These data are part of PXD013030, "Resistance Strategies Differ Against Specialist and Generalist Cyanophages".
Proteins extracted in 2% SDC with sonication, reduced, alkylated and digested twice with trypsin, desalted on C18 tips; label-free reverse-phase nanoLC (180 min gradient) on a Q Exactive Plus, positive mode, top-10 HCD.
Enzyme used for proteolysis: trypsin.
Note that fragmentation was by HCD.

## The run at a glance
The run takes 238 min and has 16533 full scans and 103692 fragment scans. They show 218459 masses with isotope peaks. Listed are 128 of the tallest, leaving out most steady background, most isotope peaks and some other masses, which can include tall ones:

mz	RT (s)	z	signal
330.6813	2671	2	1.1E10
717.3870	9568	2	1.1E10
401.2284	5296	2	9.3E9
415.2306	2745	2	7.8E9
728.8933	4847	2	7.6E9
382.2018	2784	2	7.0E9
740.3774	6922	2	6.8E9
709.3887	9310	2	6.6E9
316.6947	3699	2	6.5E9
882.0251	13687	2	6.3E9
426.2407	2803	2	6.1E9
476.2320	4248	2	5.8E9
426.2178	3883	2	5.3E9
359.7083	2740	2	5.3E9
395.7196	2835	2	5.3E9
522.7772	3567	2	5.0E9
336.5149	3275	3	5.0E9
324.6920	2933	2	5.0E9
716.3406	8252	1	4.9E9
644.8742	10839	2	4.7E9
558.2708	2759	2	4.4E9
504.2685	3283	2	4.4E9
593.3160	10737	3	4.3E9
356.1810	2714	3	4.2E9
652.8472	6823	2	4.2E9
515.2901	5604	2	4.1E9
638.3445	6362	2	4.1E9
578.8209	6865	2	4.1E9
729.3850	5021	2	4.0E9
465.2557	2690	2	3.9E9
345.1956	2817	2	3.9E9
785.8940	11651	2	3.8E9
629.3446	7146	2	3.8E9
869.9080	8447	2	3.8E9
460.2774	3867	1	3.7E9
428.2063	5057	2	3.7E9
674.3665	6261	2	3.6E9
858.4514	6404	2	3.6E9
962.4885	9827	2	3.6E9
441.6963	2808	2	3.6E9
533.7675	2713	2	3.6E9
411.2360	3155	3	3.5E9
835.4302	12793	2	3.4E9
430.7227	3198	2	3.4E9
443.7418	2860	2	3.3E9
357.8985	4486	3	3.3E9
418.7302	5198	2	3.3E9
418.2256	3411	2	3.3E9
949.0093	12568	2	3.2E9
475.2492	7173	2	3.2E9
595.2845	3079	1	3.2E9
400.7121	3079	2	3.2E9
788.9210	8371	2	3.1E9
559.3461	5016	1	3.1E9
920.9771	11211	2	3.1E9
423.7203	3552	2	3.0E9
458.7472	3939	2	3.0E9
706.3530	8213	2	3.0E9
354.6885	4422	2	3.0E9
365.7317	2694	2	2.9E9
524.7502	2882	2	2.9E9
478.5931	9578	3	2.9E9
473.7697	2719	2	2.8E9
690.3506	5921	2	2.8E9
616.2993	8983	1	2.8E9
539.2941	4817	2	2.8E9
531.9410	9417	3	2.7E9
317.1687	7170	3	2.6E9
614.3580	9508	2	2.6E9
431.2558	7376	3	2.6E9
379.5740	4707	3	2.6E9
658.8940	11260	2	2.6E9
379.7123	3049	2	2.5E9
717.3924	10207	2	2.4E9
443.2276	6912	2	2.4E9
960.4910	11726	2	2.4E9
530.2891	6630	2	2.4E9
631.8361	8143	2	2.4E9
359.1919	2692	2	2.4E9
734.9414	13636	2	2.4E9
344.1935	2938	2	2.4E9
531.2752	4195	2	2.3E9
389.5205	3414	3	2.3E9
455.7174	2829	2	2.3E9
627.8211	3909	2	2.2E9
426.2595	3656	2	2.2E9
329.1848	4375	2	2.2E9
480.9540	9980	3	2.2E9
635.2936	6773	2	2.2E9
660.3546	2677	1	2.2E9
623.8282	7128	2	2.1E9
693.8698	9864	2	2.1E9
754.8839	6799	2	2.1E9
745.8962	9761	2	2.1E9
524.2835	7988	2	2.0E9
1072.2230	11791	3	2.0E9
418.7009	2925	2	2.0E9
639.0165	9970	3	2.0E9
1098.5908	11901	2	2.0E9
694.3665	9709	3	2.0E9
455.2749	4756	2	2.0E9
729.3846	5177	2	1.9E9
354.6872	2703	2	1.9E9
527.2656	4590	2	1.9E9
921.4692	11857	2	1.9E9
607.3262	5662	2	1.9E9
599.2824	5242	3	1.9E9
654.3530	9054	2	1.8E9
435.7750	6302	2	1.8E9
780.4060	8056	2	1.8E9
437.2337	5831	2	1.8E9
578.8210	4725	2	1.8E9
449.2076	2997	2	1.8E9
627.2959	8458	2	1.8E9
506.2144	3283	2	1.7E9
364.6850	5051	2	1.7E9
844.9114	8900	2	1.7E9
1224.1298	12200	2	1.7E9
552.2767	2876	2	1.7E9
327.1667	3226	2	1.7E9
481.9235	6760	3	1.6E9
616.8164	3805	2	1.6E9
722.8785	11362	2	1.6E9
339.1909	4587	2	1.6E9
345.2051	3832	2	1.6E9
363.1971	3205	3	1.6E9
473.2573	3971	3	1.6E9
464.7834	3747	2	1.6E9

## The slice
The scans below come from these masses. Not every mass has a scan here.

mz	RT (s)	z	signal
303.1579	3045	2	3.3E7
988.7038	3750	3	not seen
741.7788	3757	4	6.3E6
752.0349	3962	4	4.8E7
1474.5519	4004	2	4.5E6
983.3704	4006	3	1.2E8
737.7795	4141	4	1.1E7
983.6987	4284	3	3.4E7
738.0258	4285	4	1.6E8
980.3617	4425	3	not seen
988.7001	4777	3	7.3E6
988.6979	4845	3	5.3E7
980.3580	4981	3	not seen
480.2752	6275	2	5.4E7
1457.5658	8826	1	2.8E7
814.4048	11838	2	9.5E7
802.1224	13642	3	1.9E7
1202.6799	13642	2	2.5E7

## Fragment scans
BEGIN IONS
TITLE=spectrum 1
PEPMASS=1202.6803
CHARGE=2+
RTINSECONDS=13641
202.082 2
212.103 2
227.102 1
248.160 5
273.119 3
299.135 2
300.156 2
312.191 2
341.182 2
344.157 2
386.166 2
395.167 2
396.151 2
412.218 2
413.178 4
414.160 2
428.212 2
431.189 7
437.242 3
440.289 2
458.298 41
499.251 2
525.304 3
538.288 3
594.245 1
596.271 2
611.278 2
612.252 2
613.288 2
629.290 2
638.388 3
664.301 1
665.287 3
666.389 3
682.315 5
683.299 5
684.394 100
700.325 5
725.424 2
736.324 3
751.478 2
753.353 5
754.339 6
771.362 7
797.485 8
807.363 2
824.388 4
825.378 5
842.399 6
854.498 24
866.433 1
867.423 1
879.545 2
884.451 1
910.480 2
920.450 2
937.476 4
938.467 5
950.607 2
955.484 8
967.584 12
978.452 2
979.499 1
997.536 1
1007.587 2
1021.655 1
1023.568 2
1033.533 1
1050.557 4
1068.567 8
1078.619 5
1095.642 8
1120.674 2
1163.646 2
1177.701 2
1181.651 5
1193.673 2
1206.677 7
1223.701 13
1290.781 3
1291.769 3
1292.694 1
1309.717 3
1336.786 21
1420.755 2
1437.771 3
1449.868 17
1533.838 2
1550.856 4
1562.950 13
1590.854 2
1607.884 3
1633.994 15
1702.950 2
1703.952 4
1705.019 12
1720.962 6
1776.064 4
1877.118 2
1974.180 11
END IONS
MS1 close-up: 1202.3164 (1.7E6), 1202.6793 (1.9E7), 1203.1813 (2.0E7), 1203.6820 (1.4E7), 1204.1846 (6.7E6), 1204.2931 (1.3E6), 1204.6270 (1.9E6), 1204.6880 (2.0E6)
Hits: {"ASANSPTAAALLLQQLGIPEPLTK": "99%"}
Assigned peaks: 202.08 -> int(NS), 212.10 -> b(3)-H2O, 227.10 -> int(PE), 248.16 -> y(2), 273.12 -> int(SAN), 299.14 -> int(NSP), 312.19 -> int(PLT), 341.18 -> int(PTAA), 344.16 -> b(4), 412.22 -> int(PTAAA), 413.18 -> b(5)-H2O, 414.16 -> b(5)-NH3, 431.19 -> b(5), 437.24 -> int(IPEP), 440.29 -> y(4)-H2O, 458.30 -> y(4), 525.30 -> int(PTAAAL), 538.29 -> int(PEPLT), 611.28 -> b(7)-H2O, 629.29 -> b(7), 666.39 -> y(6)-H2O, 682.32 -> b(8)-H2O, 683.30 -> b(8)-NH3, 684.39 -> y(6), 700.33 -> b(8), 753.35 -> b(9)-H2O, 754.34 -> b(9)-NH3, 771.36 -> b(9), 824.39 -> b(10)-H2O, 825.38 -> b(10)-NH3, 842.40 -> b(10), 854.50 -> y(8), 937.48 -> b(11)-H2O, 938.47 -> b(11)-NH3, 955.48 -> b(11), 967.58 -> y(9), 1050.56 -> b(12)-H2O, 1068.57 -> b(12), 1078.62 -> y(10)-NH3, 1095.64 -> y(10), 1163.65 -> b(13)-H2O, 1181.65 -> b(13), 1193.67 -> p-H2O++, 1206.68 -> y(11)-NH3, 1223.70 -> y(11), 1292.69 -> b(14)-NH3, 1309.72 -> b(14), 1336.79 -> y(12), 1420.76 -> b(15)-NH3, 1437.77 -> b(15), 1449.87 -> y(13), 1533.84 -> b(16)-NH3, 1550.86 -> b(16), 1562.95 -> y(14), 1590.85 -> b(17)-NH3, 1607.88 -> b(17), 1633.99 -> y(15), 1702.95 -> b(18)-H2O, 1703.95 -> b(18)-H2O M+1, 1705.02 -> y(16), 1720.96 -> b(18), 1776.06 -> y(17), 1877.12 -> y(18), 1974.18 -> y(19)

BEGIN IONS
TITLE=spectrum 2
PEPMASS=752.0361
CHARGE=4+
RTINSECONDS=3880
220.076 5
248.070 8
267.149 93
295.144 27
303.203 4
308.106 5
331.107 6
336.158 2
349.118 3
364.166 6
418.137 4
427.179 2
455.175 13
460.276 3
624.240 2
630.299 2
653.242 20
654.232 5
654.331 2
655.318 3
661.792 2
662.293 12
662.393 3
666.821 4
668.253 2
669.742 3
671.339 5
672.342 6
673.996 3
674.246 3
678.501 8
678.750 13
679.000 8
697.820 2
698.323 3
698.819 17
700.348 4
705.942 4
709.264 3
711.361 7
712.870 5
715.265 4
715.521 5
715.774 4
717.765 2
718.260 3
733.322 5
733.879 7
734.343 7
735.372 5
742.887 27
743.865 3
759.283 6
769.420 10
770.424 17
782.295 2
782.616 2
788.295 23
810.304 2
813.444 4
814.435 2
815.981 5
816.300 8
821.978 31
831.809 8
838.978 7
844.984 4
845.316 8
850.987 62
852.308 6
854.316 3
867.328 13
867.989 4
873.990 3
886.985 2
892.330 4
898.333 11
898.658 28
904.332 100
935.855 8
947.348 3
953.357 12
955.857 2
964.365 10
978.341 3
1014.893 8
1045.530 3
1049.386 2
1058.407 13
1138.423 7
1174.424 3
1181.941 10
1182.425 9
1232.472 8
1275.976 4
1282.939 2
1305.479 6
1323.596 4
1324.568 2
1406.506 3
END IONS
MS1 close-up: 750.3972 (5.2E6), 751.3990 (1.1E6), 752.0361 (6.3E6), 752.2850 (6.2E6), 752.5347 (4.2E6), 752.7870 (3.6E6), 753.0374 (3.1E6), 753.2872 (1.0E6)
Hits: {"FFC[Carbamidomethyl]STSC[Carbamidomethyl]STGHANNEPC[Carbamidomethyl]H[Carbamidomethyl]GEGSC[Carbamidomethyl]GC[Carbamidomethyl]K": "65%", "FFC[Carbamidomethyl]STSC[Carbamidomethyl]STGHANNEPC[Carbamidomethyl]HGE[Carbamidomethyl]GSC[Carbamidomethyl]GC[Carbamidomethyl]K": "5%"}
Assigned peaks, taking the likeliest candidate: 220.08 -> int(C[Carbamidomethyl]S-CO), 248.07 -> int(C[Carbamidomethyl]S), 267.15 -> a(2), 295.14 -> b(2), 308.11 -> int(FC[Carbamidomethyl]), 331.11 -> int(C[Carbamidomethyl]ST-H2O), 349.12 -> int(C[Carbamidomethyl]ST), 364.17 -> y(3), 427.18 -> a(3), 455.18 -> b(3), 624.24 -> y(16)+++, 653.24 -> y(11)++, 668.25 -> y(6), 678.50 -> y(24)++++, 678.75 -> y(24)++++ M+1, 679.00 -> y(24)++++ M+2, 705.94 -> y(19)+++, 715.27 -> y(25)++++, 715.52 -> y(25)++++ M+1, 715.77 -> y(25)++++ M+2, 717.77 -> y(12)++, 718.26 -> y(12)++ M+1, 759.28 -> y(20)+++, 788.30 -> y(21)+++, 821.98 -> y(22)+++, 831.81 -> y(14)++, 850.99 -> y(23)+++, 854.32 -> y(8), 867.33 -> y(15)++, 904.33 -> y(24)+++, 935.86 -> y(16)++, 953.36 -> y(25)+++, 955.86 -> y(17)-NH3++, 964.37 -> y(17)++, 1014.89 -> y(18)++, 1058.41 -> y(19)++, 1138.42 -> y(20)++, 1181.94 -> y(21)++, 1232.47 -> y(22)++, 1275.98 -> y(23)++, 1305.48 -> y(11)

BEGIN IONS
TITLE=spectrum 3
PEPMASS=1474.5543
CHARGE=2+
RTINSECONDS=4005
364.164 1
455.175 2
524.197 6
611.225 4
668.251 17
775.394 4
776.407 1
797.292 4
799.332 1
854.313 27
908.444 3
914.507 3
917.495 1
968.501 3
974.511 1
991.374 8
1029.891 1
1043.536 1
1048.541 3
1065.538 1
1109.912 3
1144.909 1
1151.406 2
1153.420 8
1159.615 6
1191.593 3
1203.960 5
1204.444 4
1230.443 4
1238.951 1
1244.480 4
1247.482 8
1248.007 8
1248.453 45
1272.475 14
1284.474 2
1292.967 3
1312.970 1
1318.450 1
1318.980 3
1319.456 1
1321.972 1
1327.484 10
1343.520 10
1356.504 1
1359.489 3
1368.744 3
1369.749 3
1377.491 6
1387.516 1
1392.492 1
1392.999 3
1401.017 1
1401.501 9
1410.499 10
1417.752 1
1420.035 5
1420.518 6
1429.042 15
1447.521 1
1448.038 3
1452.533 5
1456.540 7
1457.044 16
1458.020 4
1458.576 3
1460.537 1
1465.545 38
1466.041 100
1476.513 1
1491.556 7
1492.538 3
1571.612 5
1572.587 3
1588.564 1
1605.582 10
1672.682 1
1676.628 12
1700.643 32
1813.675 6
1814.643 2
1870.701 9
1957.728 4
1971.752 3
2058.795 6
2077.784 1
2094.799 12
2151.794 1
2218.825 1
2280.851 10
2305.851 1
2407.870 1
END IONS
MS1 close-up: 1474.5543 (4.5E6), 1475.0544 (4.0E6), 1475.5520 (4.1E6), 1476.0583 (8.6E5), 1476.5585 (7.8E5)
Hits: {"FFC[Carbamidomethyl]STSC[Carbamidomethyl]STGHANNEPC[Carbamidomethyl]HGEGSC[Carbamidomethyl]GC[Carbamidomethyl]K": "99%"}
Assigned peaks: 364.16 -> y(3), 455.18 -> b(3), 524.20 -> y(4), 611.23 -> y(5), 668.25 -> y(6), 797.29 -> y(7), 854.31 -> y(8), 991.37 -> y(9), 1029.89 -> y(19)++, 1109.91 -> y(20)++, 1144.91 -> y(21)-NH3++, 1151.41 -> y(10), 1153.42 -> y(21)++, 1203.96 -> y(22)++, 1204.44 -> b(22)-NH3++, 1230.44 -> y(11)-H2O, 1238.95 -> y(23)-NH3++, 1244.48 -> a(11), 1247.48 -> y(23)++, 1248.45 -> y(11), 1272.48 -> b(11), 1284.47 -> b(23)-NH3++, 1292.97 -> b(23)++, 1312.97 -> b(24)-NH3++, 1318.98 -> y(24)-NH3++, 1327.48 -> y(24)++, 1343.52 -> b(12), 1359.49 -> y(12)-H2O, 1377.49 -> y(12), 1392.49 -> b(25)-H2O++, 1393.00 -> b(25)-NH3++, 1401.02 -> y(25)++, 1401.50 -> b(25)++, 1465.55 -> p-H2O++, 1466.04 -> p-NH3++, 1491.56 -> y(13), 1571.61 -> b(14), 1588.56 -> y(14)-NH3, 1605.58 -> y(14), 1676.63 -> y(15), 1700.64 -> b(15), 1813.68 -> y(16), 1870.70 -> y(17), 1957.73 -> b(17), 1971.75 -> y(18), 2058.80 -> y(19), 2077.78 -> b(18)-NH3, 2094.80 -> b(18), 2151.79 -> b(19), 2218.83 -> y(20), 2280.85 -> b(20), 2305.85 -> y(21), 2407.87 -> b(22)-NH3

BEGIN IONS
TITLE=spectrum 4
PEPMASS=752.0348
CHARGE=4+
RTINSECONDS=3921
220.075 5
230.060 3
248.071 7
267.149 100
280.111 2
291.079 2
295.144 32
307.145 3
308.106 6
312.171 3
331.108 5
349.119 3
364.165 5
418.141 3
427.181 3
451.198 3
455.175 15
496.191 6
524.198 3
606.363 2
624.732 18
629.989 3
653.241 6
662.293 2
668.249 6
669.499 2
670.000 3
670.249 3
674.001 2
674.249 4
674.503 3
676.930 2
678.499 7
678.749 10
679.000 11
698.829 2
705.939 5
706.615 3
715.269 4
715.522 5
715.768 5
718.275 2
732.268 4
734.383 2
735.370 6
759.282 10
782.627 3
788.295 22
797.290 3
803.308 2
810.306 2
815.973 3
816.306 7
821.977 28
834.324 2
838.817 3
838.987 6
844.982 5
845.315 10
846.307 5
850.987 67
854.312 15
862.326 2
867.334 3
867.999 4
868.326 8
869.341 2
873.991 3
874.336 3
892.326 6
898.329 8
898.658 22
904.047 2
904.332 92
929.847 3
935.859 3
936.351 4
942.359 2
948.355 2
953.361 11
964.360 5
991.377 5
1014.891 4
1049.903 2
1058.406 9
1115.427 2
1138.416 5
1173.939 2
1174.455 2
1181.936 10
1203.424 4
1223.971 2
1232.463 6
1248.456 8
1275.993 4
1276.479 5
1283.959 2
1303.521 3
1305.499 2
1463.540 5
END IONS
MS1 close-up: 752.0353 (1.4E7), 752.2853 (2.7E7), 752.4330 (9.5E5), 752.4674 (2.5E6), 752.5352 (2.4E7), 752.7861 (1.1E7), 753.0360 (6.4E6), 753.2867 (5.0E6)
Relative to scan 3, this peptide measures about 57.02 Da heavier. The peaks in common include that scan's b(3), y(3), y(4), y(6), y(7), y(8), y(9) and y(11). Shifted by that mass, divided by the ion's charge: scan 3's y(19)++ to 1058.41, y(20)++ to 1138.42, y(21)++ to 1181.94, y(22)++ to 1232.46.
Hits: {"FFC[Carbamidomethyl]STSC[Carbamidomethyl]STGH[Carbamidomethyl]ANNEPC[Carbamidomethyl]HGEGSC[Carbamidomethyl]GC[Carbamidomethyl]K": "70%"}
Assigned peaks: 220.08 -> int(C[Carbamidomethyl]S-CO), 230.06 -> int(C[Carbamidomethyl]S-H2O), 248.07 -> int(C[Carbamidomethyl]S), 267.15 -> a(2), 280.11 -> int(FC[Carbamidomethyl]-CO), 295.14 -> b(2), 307.15 -> y(2), 308.11 -> int(FC[Carbamidomethyl]), 331.11 -> int(C[Carbamidomethyl]ST-H2O), 349.12 -> int(C[Carbamidomethyl]ST), 364.17 -> y(3), 427.18 -> a(3), 455.18 -> b(3), 496.19 -> y(9)++, 524.20 -> y(4), 624.73 -> y(11)++, 668.25 -> y(6), 676.93 -> y(18)+++, 678.50 -> y(24)++++, 678.75 -> y(24)++++ M+1, 679.00 -> y(24)++++ M+2, 705.94 -> y(19)+++, 715.27 -> y(25)++++, 715.52 -> y(25)++++ M+1, 715.77 -> y(25)++++ M+2, 759.28 -> y(20)+++, 788.30 -> y(21)+++, 797.29 -> y(7), 821.98 -> y(22)+++, 838.82 -> y(15)++, 850.99 -> y(23)+++, 854.31 -> y(8), 904.33 -> y(24)+++, 935.86 -> y(16)++, 953.36 -> y(25)+++, 964.36 -> y(17)++, 991.38 -> y(9), 1014.89 -> y(18)++, 1049.90 -> y(19)-NH3++, 1058.41 -> y(19)++, 1138.42 -> y(20)++, 1181.94 -> y(21)++, 1232.46 -> y(22)++, 1248.46 -> y(11)

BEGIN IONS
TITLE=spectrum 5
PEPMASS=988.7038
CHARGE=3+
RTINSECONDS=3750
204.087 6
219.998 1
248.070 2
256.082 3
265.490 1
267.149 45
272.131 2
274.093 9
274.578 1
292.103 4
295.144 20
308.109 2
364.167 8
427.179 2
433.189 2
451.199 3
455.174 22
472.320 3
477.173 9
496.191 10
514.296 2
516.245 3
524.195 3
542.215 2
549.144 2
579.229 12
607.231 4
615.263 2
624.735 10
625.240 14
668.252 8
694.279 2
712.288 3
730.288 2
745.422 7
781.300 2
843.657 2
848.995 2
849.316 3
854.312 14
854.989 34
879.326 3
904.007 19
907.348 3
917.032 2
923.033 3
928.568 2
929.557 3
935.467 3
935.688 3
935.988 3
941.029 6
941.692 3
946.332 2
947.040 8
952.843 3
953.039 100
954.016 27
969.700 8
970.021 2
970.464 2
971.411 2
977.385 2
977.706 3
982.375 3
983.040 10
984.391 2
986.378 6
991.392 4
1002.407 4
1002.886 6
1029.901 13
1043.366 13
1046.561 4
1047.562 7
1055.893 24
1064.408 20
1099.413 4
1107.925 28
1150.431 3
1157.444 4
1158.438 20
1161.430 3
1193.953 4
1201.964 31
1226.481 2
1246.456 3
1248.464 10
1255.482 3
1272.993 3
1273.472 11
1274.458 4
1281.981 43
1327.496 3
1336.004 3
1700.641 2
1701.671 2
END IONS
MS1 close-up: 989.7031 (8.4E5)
Hits: none found

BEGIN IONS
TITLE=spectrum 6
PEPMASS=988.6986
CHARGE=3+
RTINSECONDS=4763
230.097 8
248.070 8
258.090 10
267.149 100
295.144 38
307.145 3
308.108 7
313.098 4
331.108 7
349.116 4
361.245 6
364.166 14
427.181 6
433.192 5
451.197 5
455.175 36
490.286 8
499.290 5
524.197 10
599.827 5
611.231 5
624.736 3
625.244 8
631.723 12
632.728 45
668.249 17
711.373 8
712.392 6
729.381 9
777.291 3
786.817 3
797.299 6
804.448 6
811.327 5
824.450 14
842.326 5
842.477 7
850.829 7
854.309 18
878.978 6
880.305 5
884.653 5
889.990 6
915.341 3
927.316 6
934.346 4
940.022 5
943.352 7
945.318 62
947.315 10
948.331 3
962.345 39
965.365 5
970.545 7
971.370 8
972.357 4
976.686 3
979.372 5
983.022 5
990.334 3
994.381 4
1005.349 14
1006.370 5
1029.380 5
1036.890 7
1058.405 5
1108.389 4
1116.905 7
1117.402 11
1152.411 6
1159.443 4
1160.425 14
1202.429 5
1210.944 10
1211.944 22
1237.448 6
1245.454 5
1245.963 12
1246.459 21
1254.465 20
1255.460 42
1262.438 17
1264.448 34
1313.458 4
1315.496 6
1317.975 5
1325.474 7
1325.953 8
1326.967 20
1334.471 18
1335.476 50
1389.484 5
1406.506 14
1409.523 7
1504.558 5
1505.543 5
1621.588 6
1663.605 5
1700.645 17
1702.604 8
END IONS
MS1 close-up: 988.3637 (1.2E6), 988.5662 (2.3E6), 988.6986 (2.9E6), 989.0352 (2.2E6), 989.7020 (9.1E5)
Compared with scan 3, the neutral mass is about 15.98 Da heavier. Recurring here: that scan's b(3), b(15), y(3), y(4), y(5), y(6), y(7) and y(8). Moved by the same mass, divided by the ion's charge: that scan's y(11) to 1264.45, y(14) to 1621.59, y(22)++ to 1211.94, y(23)++ to 1255.46, y(24)++ to 1335.48.
Hits: {"FFC[Carbamidomethyl]STSC[Carbamidomethyl]STGHANNEPC[Carbamidomethyl]H[Oxidation]GEGSC[Carbamidomethyl]GC[Carbamidomethyl]K": "55%", "FFC[Carbamidomethyl]STSC[Carbamidomethyl]STGHANNEP[Oxidation]C[Carbamidomethyl]HGEGSC[Carbamidomethyl]GC[Carbamidomethyl]K": "20%"}
Assigned peaks, taking the likeliest candidate: 230.10 -> int(PC[Carbamidomethyl]-CO), 248.07 -> int(C[Carbamidomethyl]S), 258.09 -> int(PC[Carbamidomethyl]), 267.15 -> a(2), 295.14 -> b(2), 307.15 -> y(2), 308.11 -> int(FC[Carbamidomethyl]), 331.11 -> int(C[Carbamidomethyl]ST-H2O), 349.12 -> int(C[Carbamidomethyl]ST), 364.17 -> y(3), 427.18 -> a(3), 455.18 -> b(3), 524.20 -> y(4), 611.23 -> y(5), 625.24 -> b(5)-H2O, 632.73 -> y(11)++, 668.25 -> y(6), 777.29 -> b(14)-H2O++, 797.30 -> y(7), 842.33 -> b(15)-NH3++, 850.83 -> b(15)++, 854.31 -> y(8), 915.34 -> y(16)++, 979.37 -> b(17)++, 983.02 -> p-NH3+++, 990.33 -> y(9)-NH3, 994.38 -> y(18)++, 1029.38 -> y(19)-NH3++, 1117.40 -> b(10)-H2O, 1152.41 -> y(21)-H2O++, 1211.94 -> y(22)++, 1246.46 -> y(11)-H2O, 1254.47 -> b(11)-H2O, 1255.46 -> y(23)++, 1264.45 -> y(11), 1326.97 -> y(24)-NH3++, 1335.48 -> y(24)++, 1621.59 -> y(14), 1700.65 -> b(15)

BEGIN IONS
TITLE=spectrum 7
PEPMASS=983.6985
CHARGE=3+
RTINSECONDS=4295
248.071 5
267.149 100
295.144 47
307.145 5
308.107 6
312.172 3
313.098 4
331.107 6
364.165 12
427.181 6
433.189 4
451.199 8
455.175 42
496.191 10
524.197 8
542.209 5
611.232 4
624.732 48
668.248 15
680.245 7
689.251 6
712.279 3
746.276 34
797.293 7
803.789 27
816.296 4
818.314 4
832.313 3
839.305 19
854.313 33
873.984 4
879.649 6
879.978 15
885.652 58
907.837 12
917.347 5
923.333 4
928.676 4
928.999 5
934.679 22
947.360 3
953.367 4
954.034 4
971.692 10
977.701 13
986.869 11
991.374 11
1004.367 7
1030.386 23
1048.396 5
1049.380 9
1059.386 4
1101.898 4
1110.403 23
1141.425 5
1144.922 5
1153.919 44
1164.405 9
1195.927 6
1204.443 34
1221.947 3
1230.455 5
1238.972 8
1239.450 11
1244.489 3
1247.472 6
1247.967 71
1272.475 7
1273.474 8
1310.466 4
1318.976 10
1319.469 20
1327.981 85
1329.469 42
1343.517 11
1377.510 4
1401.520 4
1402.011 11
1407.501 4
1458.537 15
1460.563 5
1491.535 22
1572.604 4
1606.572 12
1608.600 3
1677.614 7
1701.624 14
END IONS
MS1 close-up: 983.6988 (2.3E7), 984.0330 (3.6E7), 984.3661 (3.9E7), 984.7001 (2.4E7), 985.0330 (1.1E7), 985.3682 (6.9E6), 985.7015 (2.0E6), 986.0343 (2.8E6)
Relative to scan 3, the neutral mass is about 0.98 Da heavier. Shared peaks include scan 3's y(4), y(5), y(6), y(7), y(8), y(9), y(12) and y(13). Moved by the same mass, divided by the ion's charge: scan 3's b(14) to 1572.60, b(15) to 1701.62, y(14) to 1606.57, y(15) to 1677.61, y(19)++ to 1030.39.
Hits: {"FFC[Carbamidomethyl]STSC[Carbamidomethyl]STGHAN[Deamidated]NEPC[Carbamidomethyl]HGEGSC[Carbamidomethyl]GC[Carbamidomethyl]K": "99%"}
Assigned peaks: 248.07 -> int(C[Carbamidomethyl]S), 267.15 -> a(2), 295.14 -> b(2), 307.15 -> y(2), 308.11 -> int(FC[Carbamidomethyl]), 364.17 -> y(3), 427.18 -> a(3), 455.18 -> b(3), 496.19 -> y(9)++, 524.20 -> y(4), 542.21 -> b(4), 611.23 -> y(5), 624.73 -> y(11)++, 668.25 -> y(6), 680.25 -> y(12)-H2O++, 689.25 -> y(12)++, 712.28 -> b(6)-H2O, 746.28 -> y(13)++, 797.29 -> y(7), 803.79 -> y(14)++, 832.31 -> y(23)+++, 839.31 -> y(15)++, 854.31 -> y(8), 885.65 -> y(24)+++, 907.84 -> y(16)++, 934.68 -> y(25)+++, 977.70 -> p-H2O+++, 986.87 -> y(18)++, 991.37 -> y(9), 1030.39 -> y(19)++, 1048.40 -> b(18)++, 1101.90 -> y(20)-NH3++, 1110.40 -> y(20)++, 1141.43 -> b(20)++, 1144.92 -> y(21)-H2O++, 1153.92 -> y(21)++, 1195.93 -> y(22)-NH3++, 1204.44 -> y(22)++, 1230.46 -> y(11)-H2O, 1239.45 -> y(23)-NH3++, 1244.49 -> a(11), 1247.97 -> y(23)++, 1272.48 -> b(11), 1273.47 -> b(11) M+1, 1318.98 -> y(24)-H2O++, 1319.47 -> y(24)-NH3++, 1327.98 -> y(24)++, 1343.52 -> b(12), 1377.51 -> y(12), 1401.52 -> y(25)++, 1402.01 -> y(25)++ M+1, 1458.54 -> b(13), 1491.54 -> y(13), 1572.60 -> b(14), 1606.57 -> y(14), 1677.61 -> y(15), 1701.62 -> b(15)

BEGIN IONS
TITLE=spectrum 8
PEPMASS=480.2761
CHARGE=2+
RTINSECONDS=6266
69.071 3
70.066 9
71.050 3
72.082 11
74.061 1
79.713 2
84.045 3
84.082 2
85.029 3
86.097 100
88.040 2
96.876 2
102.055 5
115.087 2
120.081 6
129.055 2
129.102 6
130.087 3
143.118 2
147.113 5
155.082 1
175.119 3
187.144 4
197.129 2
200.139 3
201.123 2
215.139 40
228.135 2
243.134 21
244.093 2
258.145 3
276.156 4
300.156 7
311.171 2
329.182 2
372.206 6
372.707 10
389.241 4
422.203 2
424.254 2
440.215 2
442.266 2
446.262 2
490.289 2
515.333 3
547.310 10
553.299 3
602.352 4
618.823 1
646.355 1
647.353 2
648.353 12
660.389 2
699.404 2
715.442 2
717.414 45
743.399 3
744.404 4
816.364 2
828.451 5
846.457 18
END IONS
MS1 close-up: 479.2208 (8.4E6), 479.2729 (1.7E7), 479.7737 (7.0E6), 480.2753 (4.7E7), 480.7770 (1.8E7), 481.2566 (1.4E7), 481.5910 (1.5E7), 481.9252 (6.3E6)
Hits: {"IEGLGTIEK": "99%"}
Assigned peaks: 74.06 -> T immonium, 84.05 -> E-H2O immonium, 84.08 -> K-NH3 immonium, 86.10 -> L/I immonium, 102.06 -> E immonium, 129.10 -> y(1)-H2O, 130.09 -> y(1)-NH3, 147.11 -> y(1), 215.14 -> a(2), 228.14 -> int(GLG), 243.13 -> b(2), 258.15 -> y(2)-H2O, 276.16 -> y(2), 300.16 -> b(3), 329.18 -> int(GLGT), 389.24 -> y(3), 490.29 -> y(4), 547.31 -> y(5), 553.30 -> b(6)-H2O, 660.39 -> y(6), 699.40 -> y(7)-H2O, 717.41 -> y(7), 828.45 -> y(8)-H2O, 846.46 -> y(8)

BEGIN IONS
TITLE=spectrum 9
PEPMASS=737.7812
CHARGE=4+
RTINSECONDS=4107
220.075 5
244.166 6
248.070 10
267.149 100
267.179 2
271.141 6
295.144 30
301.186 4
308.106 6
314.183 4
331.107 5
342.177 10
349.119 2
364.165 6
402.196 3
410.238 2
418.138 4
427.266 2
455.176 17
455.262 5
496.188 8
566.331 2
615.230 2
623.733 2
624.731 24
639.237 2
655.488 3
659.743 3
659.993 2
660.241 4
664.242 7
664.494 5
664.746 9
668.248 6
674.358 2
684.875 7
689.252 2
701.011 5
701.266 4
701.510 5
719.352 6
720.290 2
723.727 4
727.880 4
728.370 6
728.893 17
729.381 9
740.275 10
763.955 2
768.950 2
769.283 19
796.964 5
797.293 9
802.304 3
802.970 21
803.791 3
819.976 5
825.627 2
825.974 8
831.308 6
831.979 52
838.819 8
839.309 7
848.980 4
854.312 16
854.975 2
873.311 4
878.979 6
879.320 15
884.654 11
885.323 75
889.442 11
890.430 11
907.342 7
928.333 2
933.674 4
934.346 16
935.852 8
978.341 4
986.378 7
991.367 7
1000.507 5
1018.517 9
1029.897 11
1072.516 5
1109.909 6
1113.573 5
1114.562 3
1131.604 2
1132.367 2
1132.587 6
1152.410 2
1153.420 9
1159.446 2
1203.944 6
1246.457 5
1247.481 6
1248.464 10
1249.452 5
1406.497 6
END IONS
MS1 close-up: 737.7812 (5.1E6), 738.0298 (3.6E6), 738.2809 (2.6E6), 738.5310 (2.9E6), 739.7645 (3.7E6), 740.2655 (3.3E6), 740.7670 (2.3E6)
Same neutral mass as scan 3, in a different charge state, but 2 min later. The peaks in common include that scan's y(7), y(8), y(9), y(11), y(19)++, y(20)++, y(21)++ and y(22)++.
Hits: {"FFC[Carbamidomethyl]STSC[Carbamidomethyl]STGHANNEPC[Carbamidomethyl]HGEGSC[Carbamidomethyl]GC[Carbamidomethyl]K": "99%"}
Assigned peaks: 220.08 -> int(C[Carbamidomethyl]S-CO), 248.07 -> int(C[Carbamidomethyl]S), 267.15 -> a(2), 295.14 -> b(2), 308.11 -> int(FC[Carbamidomethyl]), 331.11 -> int(C[Carbamidomethyl]ST-H2O), 349.12 -> int(C[Carbamidomethyl]ST), 364.17 -> y(3), 455.18 -> b(3), 496.19 -> y(9)++, 624.73 -> y(11)++, 664.24 -> y(24)++++, 664.49 -> y(24)++++ M+1, 664.75 -> y(24)++++ M+2, 668.25 -> y(6), 689.25 -> y(12)++, 701.01 -> y(25)++++, 701.27 -> y(25)++++ M+1, 701.51 -> y(25)++++ M+2, 740.28 -> y(20)+++, 769.28 -> y(21)+++, 797.29 -> y(7), 802.97 -> y(22)+++, 831.98 -> y(23)+++, 838.82 -> y(15)++, 854.31 -> y(8), 885.32 -> y(24)+++, 907.34 -> y(16)++, 934.35 -> y(25)+++, 935.85 -> y(17)++, 986.38 -> y(18)++, 991.37 -> y(9), 1029.90 -> y(19)++, 1109.91 -> y(20)++, 1153.42 -> y(21)++, 1203.94 -> y(22)++, 1248.46 -> y(11)

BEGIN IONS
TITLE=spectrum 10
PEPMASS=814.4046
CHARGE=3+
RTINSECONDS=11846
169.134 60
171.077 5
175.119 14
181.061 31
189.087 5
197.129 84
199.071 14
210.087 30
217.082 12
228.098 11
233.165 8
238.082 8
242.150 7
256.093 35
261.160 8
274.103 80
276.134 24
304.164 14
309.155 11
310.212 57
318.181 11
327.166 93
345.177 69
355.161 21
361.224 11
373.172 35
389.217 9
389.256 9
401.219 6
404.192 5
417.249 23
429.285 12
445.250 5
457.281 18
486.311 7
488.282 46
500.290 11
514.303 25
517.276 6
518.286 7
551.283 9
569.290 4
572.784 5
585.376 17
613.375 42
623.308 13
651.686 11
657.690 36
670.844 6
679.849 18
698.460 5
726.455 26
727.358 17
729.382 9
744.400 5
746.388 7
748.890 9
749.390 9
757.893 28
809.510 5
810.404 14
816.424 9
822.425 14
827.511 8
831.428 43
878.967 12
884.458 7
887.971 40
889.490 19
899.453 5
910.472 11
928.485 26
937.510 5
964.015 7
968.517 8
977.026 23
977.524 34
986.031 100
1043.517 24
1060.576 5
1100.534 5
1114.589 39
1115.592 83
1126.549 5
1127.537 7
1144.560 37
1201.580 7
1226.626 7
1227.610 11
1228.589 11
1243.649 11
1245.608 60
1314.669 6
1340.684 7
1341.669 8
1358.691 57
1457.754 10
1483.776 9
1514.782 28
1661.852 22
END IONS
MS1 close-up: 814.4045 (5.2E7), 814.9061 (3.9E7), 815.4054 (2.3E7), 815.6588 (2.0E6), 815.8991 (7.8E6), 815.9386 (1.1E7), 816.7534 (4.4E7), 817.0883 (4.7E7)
Hits: none found

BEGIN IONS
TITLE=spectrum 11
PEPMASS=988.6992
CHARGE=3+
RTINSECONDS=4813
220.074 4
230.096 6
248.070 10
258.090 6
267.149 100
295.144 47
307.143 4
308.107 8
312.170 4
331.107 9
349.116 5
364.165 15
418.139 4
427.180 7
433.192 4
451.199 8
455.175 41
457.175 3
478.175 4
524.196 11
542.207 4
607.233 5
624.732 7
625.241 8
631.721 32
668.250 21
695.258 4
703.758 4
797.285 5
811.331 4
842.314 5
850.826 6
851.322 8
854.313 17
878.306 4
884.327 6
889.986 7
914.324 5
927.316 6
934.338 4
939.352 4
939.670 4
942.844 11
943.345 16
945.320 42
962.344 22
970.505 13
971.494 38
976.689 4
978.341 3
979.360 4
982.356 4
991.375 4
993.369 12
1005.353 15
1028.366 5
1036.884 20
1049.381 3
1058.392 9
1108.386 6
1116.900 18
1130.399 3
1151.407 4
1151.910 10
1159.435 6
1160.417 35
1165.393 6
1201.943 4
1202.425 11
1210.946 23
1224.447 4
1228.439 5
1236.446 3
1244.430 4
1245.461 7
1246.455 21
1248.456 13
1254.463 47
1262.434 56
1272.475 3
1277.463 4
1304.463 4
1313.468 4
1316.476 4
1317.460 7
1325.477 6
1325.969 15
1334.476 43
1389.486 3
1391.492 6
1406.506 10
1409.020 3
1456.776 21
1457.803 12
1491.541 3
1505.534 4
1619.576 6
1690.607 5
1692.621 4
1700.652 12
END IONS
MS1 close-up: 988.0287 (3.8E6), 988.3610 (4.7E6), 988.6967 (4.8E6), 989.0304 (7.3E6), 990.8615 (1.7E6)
Hits: {"FFC[Carbamidomethyl]STSC[Carbamidomethyl]STGH[Oxidation]ANNEPC[Carbamidomethyl]HGEGSC[Carbamidomethyl]GC[Carbamidomethyl]K": "40%"}
Assigned peaks: 267.15 -> a(2), 295.14 -> b(2), 307.14 -> y(2), 331.11 -> int(C[Carbamidomethyl]ST-H2O), 349.12 -> int(C[Carbamidomethyl]ST), 364.17 -> y(3), 427.18 -> a(3), 455.18 -> b(3), 524.20 -> y(4), 542.21 -> b(4), 624.73 -> y(11)++, 625.24 -> b(5)-H2O, 668.25 -> y(6), 797.29 -> y(7), 854.31 -> y(8), 991.38 -> y(9), 1151.41 -> y(10), 1246.46 -> y(23)-H2O++, 1248.46 -> y(11), 1409.02 -> y(25)++, 1491.54 -> y(13)

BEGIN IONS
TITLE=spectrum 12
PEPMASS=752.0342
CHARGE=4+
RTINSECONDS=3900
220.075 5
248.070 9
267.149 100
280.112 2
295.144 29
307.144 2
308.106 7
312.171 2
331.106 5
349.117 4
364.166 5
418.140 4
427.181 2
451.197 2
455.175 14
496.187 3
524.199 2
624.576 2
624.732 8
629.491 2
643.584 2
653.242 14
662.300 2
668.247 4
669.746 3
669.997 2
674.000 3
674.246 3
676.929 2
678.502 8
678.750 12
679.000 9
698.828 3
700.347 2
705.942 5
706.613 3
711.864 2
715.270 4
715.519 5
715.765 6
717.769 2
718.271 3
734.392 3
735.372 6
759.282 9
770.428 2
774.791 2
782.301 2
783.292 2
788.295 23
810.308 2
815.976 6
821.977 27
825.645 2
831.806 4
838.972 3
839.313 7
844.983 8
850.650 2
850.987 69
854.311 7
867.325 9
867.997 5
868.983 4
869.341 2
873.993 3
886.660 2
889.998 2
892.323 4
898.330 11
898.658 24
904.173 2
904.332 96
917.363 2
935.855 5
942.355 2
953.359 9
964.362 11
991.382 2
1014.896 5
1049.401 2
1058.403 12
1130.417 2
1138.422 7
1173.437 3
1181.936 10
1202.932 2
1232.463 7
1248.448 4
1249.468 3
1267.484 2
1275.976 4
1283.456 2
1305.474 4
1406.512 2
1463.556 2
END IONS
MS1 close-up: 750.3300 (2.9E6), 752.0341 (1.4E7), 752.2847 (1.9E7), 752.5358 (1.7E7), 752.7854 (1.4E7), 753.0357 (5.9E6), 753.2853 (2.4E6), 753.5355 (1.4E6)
Against scan 9, the neutral mass is about 57.01 Da heavier. Shared peaks include that scan's b(3), y(3), y(6), y(8), y(9), y(9)++, y(11) and y(11)++. Shifted by that mass, divided by the ion's charge: that scan's y(12)++ to 717.77, y(15)++ to 867.33, y(16)++ to 935.86, y(17)++ to 964.36, y(18)++ to 1014.90.
Hits: {"FFC[Carbamidomethyl]STSC[Carbamidomethyl]STGHANNE[Carbamidomethyl]PC[Carbamidomethyl]HGEGSC[Carbamidomethyl]GC[Carbamidomethyl]K": "55%", "FFC[Carbamidomethyl]STSC[Carbamidomethyl]STGHANNEPC[Carbamidomethyl]H[Carbamidomethyl]GEGSC[Carbamidomethyl]GC[Carbamidomethyl]K": "15%"}
Assigned peaks, taking the likeliest candidate: 220.08 -> int(C[Carbamidomethyl]S-CO), 248.07 -> int(C[Carbamidomethyl]S), 267.15 -> a(2), 280.11 -> int(FC[Carbamidomethyl]-CO), 295.14 -> b(2), 307.14 -> y(2), 308.11 -> int(FC[Carbamidomethyl]), 331.11 -> int(C[Carbamidomethyl]ST-H2O), 349.12 -> int(C[Carbamidomethyl]ST), 364.17 -> y(3), 427.18 -> a(3), 455.18 -> b(3), 496.19 -> y(9)++, 524.20 -> y(4), 624.73 -> y(11)++, 668.25 -> y(6), 676.93 -> y(18)+++, 678.50 -> y(24)++++, 678.75 -> y(24)++++ M+1, 679.00 -> y(24)++++ M+2, 705.94 -> y(19)+++, 715.27 -> y(25)++++, 715.52 -> y(25)++++ M+1, 715.77 -> y(25)++++ M+2, 717.77 -> y(12)++, 718.27 -> y(12)++ M+1, 759.28 -> y(20)+++, 774.79 -> y(13)++, 788.30 -> y(21)+++, 821.98 -> y(22)+++, 831.81 -> y(14)++, 850.99 -> y(23)+++, 854.31 -> y(8), 867.33 -> y(15)++, 904.33 -> y(24)+++, 935.86 -> y(16)++, 953.36 -> y(25)+++, 964.36 -> y(17)++, 991.38 -> y(9), 1014.90 -> y(18)++, 1049.40 -> y(19)-H2O++, 1058.40 -> y(19)++, 1138.42 -> y(20)++, 1181.94 -> y(21)++, 1232.46 -> y(22)++, 1248.45 -> y(11), 1275.98 -> y(23)++

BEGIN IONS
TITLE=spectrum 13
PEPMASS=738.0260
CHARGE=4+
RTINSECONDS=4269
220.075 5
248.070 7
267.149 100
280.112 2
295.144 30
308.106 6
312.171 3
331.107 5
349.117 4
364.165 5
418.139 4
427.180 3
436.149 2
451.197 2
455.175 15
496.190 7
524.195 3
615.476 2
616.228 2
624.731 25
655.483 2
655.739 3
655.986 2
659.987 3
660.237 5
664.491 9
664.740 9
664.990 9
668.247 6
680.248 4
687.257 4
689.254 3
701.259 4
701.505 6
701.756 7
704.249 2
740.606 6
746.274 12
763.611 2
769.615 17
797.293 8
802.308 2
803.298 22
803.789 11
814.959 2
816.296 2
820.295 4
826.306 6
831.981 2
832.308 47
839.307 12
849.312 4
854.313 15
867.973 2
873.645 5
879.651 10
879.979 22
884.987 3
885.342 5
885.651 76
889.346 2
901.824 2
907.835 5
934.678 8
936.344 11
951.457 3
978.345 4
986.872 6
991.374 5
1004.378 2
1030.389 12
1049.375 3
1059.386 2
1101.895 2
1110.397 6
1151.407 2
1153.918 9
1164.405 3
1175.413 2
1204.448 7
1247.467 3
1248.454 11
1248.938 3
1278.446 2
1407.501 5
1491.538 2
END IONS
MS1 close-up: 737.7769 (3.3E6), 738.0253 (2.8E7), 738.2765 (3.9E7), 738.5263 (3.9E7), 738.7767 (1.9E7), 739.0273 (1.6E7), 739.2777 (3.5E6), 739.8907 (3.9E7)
The same neutral mass as scan 7, at another charge and at about the same time. Shared peaks include that scan's y(18)++, y(19)++, y(20)++, y(21)++, y(22)++, y(23)+++, y(24)+++ and y(25)+++.
Hits: {"FFC[Carbamidomethyl]STSC[Carbamidomethyl]STGHAN[Deamidated]NEPC[Carbamidomethyl]HGEGSC[Carbamidomethyl]GC[Carbamidomethyl]K": "95%"}
Assigned peaks: 220.08 -> int(C[Carbamidomethyl]S-CO), 248.07 -> int(C[Carbamidomethyl]S), 267.15 -> a(2), 280.11 -> int(FC[Carbamidomethyl]-CO), 295.14 -> b(2), 308.11 -> int(FC[Carbamidomethyl]), 331.11 -> int(C[Carbamidomethyl]ST-H2O), 349.12 -> int(C[Carbamidomethyl]ST), 364.17 -> y(3), 427.18 -> a(3), 436.15 -> int(C[Carbamidomethyl]STS), 455.18 -> b(3), 496.19 -> y(9)++, 524.20 -> y(4), 624.73 -> y(11)++, 664.49 -> y(24)++++, 664.74 -> y(24)++++ M+1, 664.99 -> y(24)++++ M+2, 668.25 -> y(6), 680.25 -> y(12)-H2O++, 687.26 -> y(19)+++, 689.25 -> y(12)++, 701.26 -> y(25)++++, 701.51 -> y(25)++++ M+1, 701.76 -> y(25)++++ M+2, 740.61 -> y(20)+++, 746.27 -> y(13)++, 769.62 -> y(21)+++, 797.29 -> y(7), 803.30 -> y(22)+++, 803.79 -> y(14)++, 832.31 -> y(23)+++, 839.31 -> y(15)++, 854.31 -> y(8), 885.65 -> y(24)+++, 907.84 -> y(16)++, 934.68 -> y(25)+++, 936.34 -> y(17)++, 986.87 -> y(18)++, 991.37 -> y(9), 1030.39 -> y(19)++, 1101.90 -> y(20)-NH3++, 1110.40 -> y(20)++, 1151.41 -> y(10), 1153.92 -> y(21)++, 1204.45 -> y(22)++, 1248.45 -> y(11), 1491.54 -> y(13)

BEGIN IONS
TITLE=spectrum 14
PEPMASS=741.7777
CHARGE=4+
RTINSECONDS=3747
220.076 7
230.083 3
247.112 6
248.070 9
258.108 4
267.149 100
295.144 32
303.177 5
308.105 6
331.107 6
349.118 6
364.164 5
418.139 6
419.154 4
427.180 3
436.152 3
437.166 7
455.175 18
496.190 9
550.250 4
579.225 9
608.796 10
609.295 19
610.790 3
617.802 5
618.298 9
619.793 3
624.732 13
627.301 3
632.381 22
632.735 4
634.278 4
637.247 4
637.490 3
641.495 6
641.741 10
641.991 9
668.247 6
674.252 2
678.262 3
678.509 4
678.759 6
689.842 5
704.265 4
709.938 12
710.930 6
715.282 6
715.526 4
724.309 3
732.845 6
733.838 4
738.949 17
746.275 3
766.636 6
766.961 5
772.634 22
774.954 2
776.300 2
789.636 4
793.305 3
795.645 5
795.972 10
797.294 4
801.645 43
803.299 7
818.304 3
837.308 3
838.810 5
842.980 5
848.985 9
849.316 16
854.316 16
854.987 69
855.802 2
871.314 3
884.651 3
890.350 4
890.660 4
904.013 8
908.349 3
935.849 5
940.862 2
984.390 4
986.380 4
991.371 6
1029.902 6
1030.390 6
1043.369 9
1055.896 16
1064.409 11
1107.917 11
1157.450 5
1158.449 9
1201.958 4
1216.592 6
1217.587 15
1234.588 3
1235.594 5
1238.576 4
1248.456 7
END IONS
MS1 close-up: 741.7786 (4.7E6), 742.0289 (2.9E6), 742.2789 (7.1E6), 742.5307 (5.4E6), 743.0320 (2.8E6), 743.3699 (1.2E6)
Hits: no reliable match

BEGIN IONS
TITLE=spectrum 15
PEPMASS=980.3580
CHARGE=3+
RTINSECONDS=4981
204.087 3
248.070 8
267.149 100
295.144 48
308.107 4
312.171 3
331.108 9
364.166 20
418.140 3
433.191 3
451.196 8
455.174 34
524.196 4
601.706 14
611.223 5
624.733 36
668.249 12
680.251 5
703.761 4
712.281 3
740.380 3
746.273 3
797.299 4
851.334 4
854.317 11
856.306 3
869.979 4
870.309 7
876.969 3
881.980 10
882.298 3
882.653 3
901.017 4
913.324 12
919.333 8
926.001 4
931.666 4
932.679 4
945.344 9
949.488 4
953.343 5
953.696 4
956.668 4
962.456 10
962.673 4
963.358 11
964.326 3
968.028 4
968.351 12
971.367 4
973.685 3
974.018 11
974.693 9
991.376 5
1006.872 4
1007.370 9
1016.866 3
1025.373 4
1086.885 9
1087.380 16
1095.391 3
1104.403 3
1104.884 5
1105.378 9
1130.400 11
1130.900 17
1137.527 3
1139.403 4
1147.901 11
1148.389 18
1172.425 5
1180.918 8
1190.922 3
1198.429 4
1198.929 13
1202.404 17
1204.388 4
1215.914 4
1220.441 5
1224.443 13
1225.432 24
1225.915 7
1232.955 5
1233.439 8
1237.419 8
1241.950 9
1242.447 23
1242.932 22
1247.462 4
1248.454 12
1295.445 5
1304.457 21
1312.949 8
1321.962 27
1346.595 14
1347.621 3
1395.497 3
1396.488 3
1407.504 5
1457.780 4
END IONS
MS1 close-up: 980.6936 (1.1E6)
Against scan 3, this peptide measures about 9.04 Da lighter. Recurring here: scan 3's y(3), y(4), y(5), y(6), y(7), y(8), y(9) and y(11). Moved by the same mass, divided by the ion's charge: that scan's y(20)++ to 1105.38, y(25)++ to 1396.49.
Hits: {"FFC[Carbamidomethyl]STSC[Trioxidation]STGHANNEPC[Carbamidomethyl]HGEGSC[Carbamidomethyl]GC[Carbamidomethyl]K": "75%"}
Assigned peaks: 267.15 -> a(2), 295.14 -> b(2), 364.17 -> y(3), 455.17 -> b(3), 524.20 -> y(4), 611.22 -> y(5), 624.73 -> y(11)++, 668.25 -> y(6), 680.25 -> y(12)-H2O++, 712.28 -> b(6)-H2O, 746.27 -> y(13)++, 797.30 -> y(7), 854.32 -> y(8), 974.69 -> p-NH3+++, 991.38 -> y(9), 1105.38 -> y(20)++, 1190.92 -> y(22)-NH3++, 1242.93 -> y(23)++, 1248.45 -> y(11), 1396.49 -> y(25)++

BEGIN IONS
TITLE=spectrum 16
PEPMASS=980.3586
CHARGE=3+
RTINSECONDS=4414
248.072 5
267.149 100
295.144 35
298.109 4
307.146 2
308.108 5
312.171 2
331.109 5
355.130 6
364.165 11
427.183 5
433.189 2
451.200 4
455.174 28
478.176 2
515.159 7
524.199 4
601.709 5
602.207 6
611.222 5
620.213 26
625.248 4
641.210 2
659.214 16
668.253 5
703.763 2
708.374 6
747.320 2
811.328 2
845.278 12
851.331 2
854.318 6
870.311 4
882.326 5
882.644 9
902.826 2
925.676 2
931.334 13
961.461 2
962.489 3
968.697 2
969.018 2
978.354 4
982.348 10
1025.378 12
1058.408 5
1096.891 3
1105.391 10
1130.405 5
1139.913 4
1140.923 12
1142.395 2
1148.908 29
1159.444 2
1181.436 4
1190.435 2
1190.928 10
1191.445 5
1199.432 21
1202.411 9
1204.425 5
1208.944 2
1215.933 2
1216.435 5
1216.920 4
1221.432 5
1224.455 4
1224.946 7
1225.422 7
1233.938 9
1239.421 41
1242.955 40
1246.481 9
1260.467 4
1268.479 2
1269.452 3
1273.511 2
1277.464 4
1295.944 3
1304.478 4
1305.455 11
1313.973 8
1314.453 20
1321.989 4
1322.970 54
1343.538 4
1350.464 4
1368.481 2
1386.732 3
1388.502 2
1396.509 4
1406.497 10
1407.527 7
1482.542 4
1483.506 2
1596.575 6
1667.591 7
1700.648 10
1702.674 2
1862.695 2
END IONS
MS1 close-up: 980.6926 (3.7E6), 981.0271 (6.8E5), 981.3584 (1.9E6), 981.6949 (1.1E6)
Compared with scan 3, the neutral mass is about 9.04 Da lighter. Shared peaks include scan 3's b(3), b(12), b(15), y(3), y(4), y(5), y(6) and y(8). Shifted by that mass, divided by the ion's charge: scan 3's y(11) to 1239.42, y(12) to 1368.48, y(14) to 1596.58, y(15) to 1667.59, y(19)++ to 1025.38.
Hits: {"FFC[Carbamidomethyl]STSC[Carbamidomethyl]STGHANNEPC[Trioxidation]HGEGSC[Carbamidomethyl]GC[Carbamidomethyl]K": "85%"}
Assigned peaks: 248.07 -> int(C[Carbamidomethyl]S), 267.15 -> a(2), 295.14 -> b(2), 307.15 -> y(2), 308.11 -> int(FC[Carbamidomethyl]), 364.17 -> y(3), 427.18 -> a(3), 455.17 -> b(3), 515.16 -> int(EPC[Trioxidation]H), 524.20 -> y(4), 611.22 -> y(5), 620.21 -> y(11)++, 625.25 -> b(5)-H2O, 668.25 -> y(6), 854.32 -> y(8), 902.83 -> y(16)++, 931.33 -> y(17)++, 1025.38 -> y(19)++, 1096.89 -> y(20)-NH3++, 1105.39 -> y(20)++, 1139.91 -> y(21)-H2O++, 1148.91 -> y(21)++, 1190.44 -> y(22)-H2O++, 1190.93 -> y(22)-NH3++, 1199.43 -> y(22)++, 1221.43 -> y(11)-H2O, 1233.94 -> y(23)-H2O++, 1239.42 -> y(11), 1242.96 -> y(23)++, 1313.97 -> y(24)-H2O++, 1314.45 -> y(24)-NH3++, 1322.97 -> y(24)++, 1343.54 -> b(12), 1350.46 -> y(12)-H2O, 1368.48 -> y(12), 1396.51 -> y(25)++, 1596.58 -> y(14), 1667.59 -> y(15), 1700.65 -> b(15)

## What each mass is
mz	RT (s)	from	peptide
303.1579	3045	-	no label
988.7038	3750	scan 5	no label
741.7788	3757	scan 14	no label
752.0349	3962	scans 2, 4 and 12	FFC[Carbamidomethyl]STSC[Carbamidomethyl]STGH[Carbamidomethyl]ANNEPC[Carbamidomethyl]HGEGSC[Carbamidomethyl]GC[Carbamidomethyl]K (uncertain)
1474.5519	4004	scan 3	FFC[Carbamidomethyl]STSC[Carbamidomethyl]STGHANNEPC[Carbamidomethyl]HGEGSC[Carbamidomethyl]GC[Carbamidomethyl]K
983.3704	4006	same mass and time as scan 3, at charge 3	FFC[Carbamidomethyl]STSC[Carbamidomethyl]STGHANNEPC[Carbamidomethyl]HGEGSC[Carbamidomethyl]GC[Carbamidomethyl]K
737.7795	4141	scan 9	FFC[Carbamidomethyl]STSC[Carbamidomethyl]STGHANNEPC[Carbamidomethyl]HGEGSC[Carbamidomethyl]GC[Carbamidomethyl]K
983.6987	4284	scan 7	FFC[Carbamidomethyl]STSC[Carbamidomethyl]STGHAN[Deamidated]NEPC[Carbamidomethyl]HGEGSC[Carbamidomethyl]GC[Carbamidomethyl]K
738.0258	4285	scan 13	FFC[Carbamidomethyl]STSC[Carbamidomethyl]STGHAN[Deamidated]NEPC[Carbamidomethyl]HGEGSC[Carbamidomethyl]GC[Carbamidomethyl]K
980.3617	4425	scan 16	FFC[Carbamidomethyl]STSC[Carbamidomethyl]STGHANNEPC[Trioxidation]HGEGSC[Carbamidomethyl]GC[Carbamidomethyl]K
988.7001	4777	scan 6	FFC[Carbamidomethyl]STSC[Carbamidomethyl]STGHANNEPC[Carbamidomethyl]H[Oxidation]GEGSC[Carbamidomethyl]GC[Carbamidomethyl]K (uncertain)
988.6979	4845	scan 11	FFC[Carbamidomethyl]STSC[Carbamidomethyl]STGH[Oxidation]ANNEPC[Carbamidomethyl]HGEGSC[Carbamidomethyl]GC[Carbamidomethyl]K (only a guess)
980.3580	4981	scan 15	FFC[Carbamidomethyl]STSC[Trioxidation]STGHANNEPC[Carbamidomethyl]HGEGSC[Carbamidomethyl]GC[Carbamidomethyl]K (uncertain)
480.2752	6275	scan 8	IEGLGTIEK
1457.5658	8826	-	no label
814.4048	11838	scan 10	no label
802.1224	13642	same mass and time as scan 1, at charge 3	ASANSPTAAALLLQQLGIPEPLTK
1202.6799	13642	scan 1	ASANSPTAAALLLQQLGIPEPLTK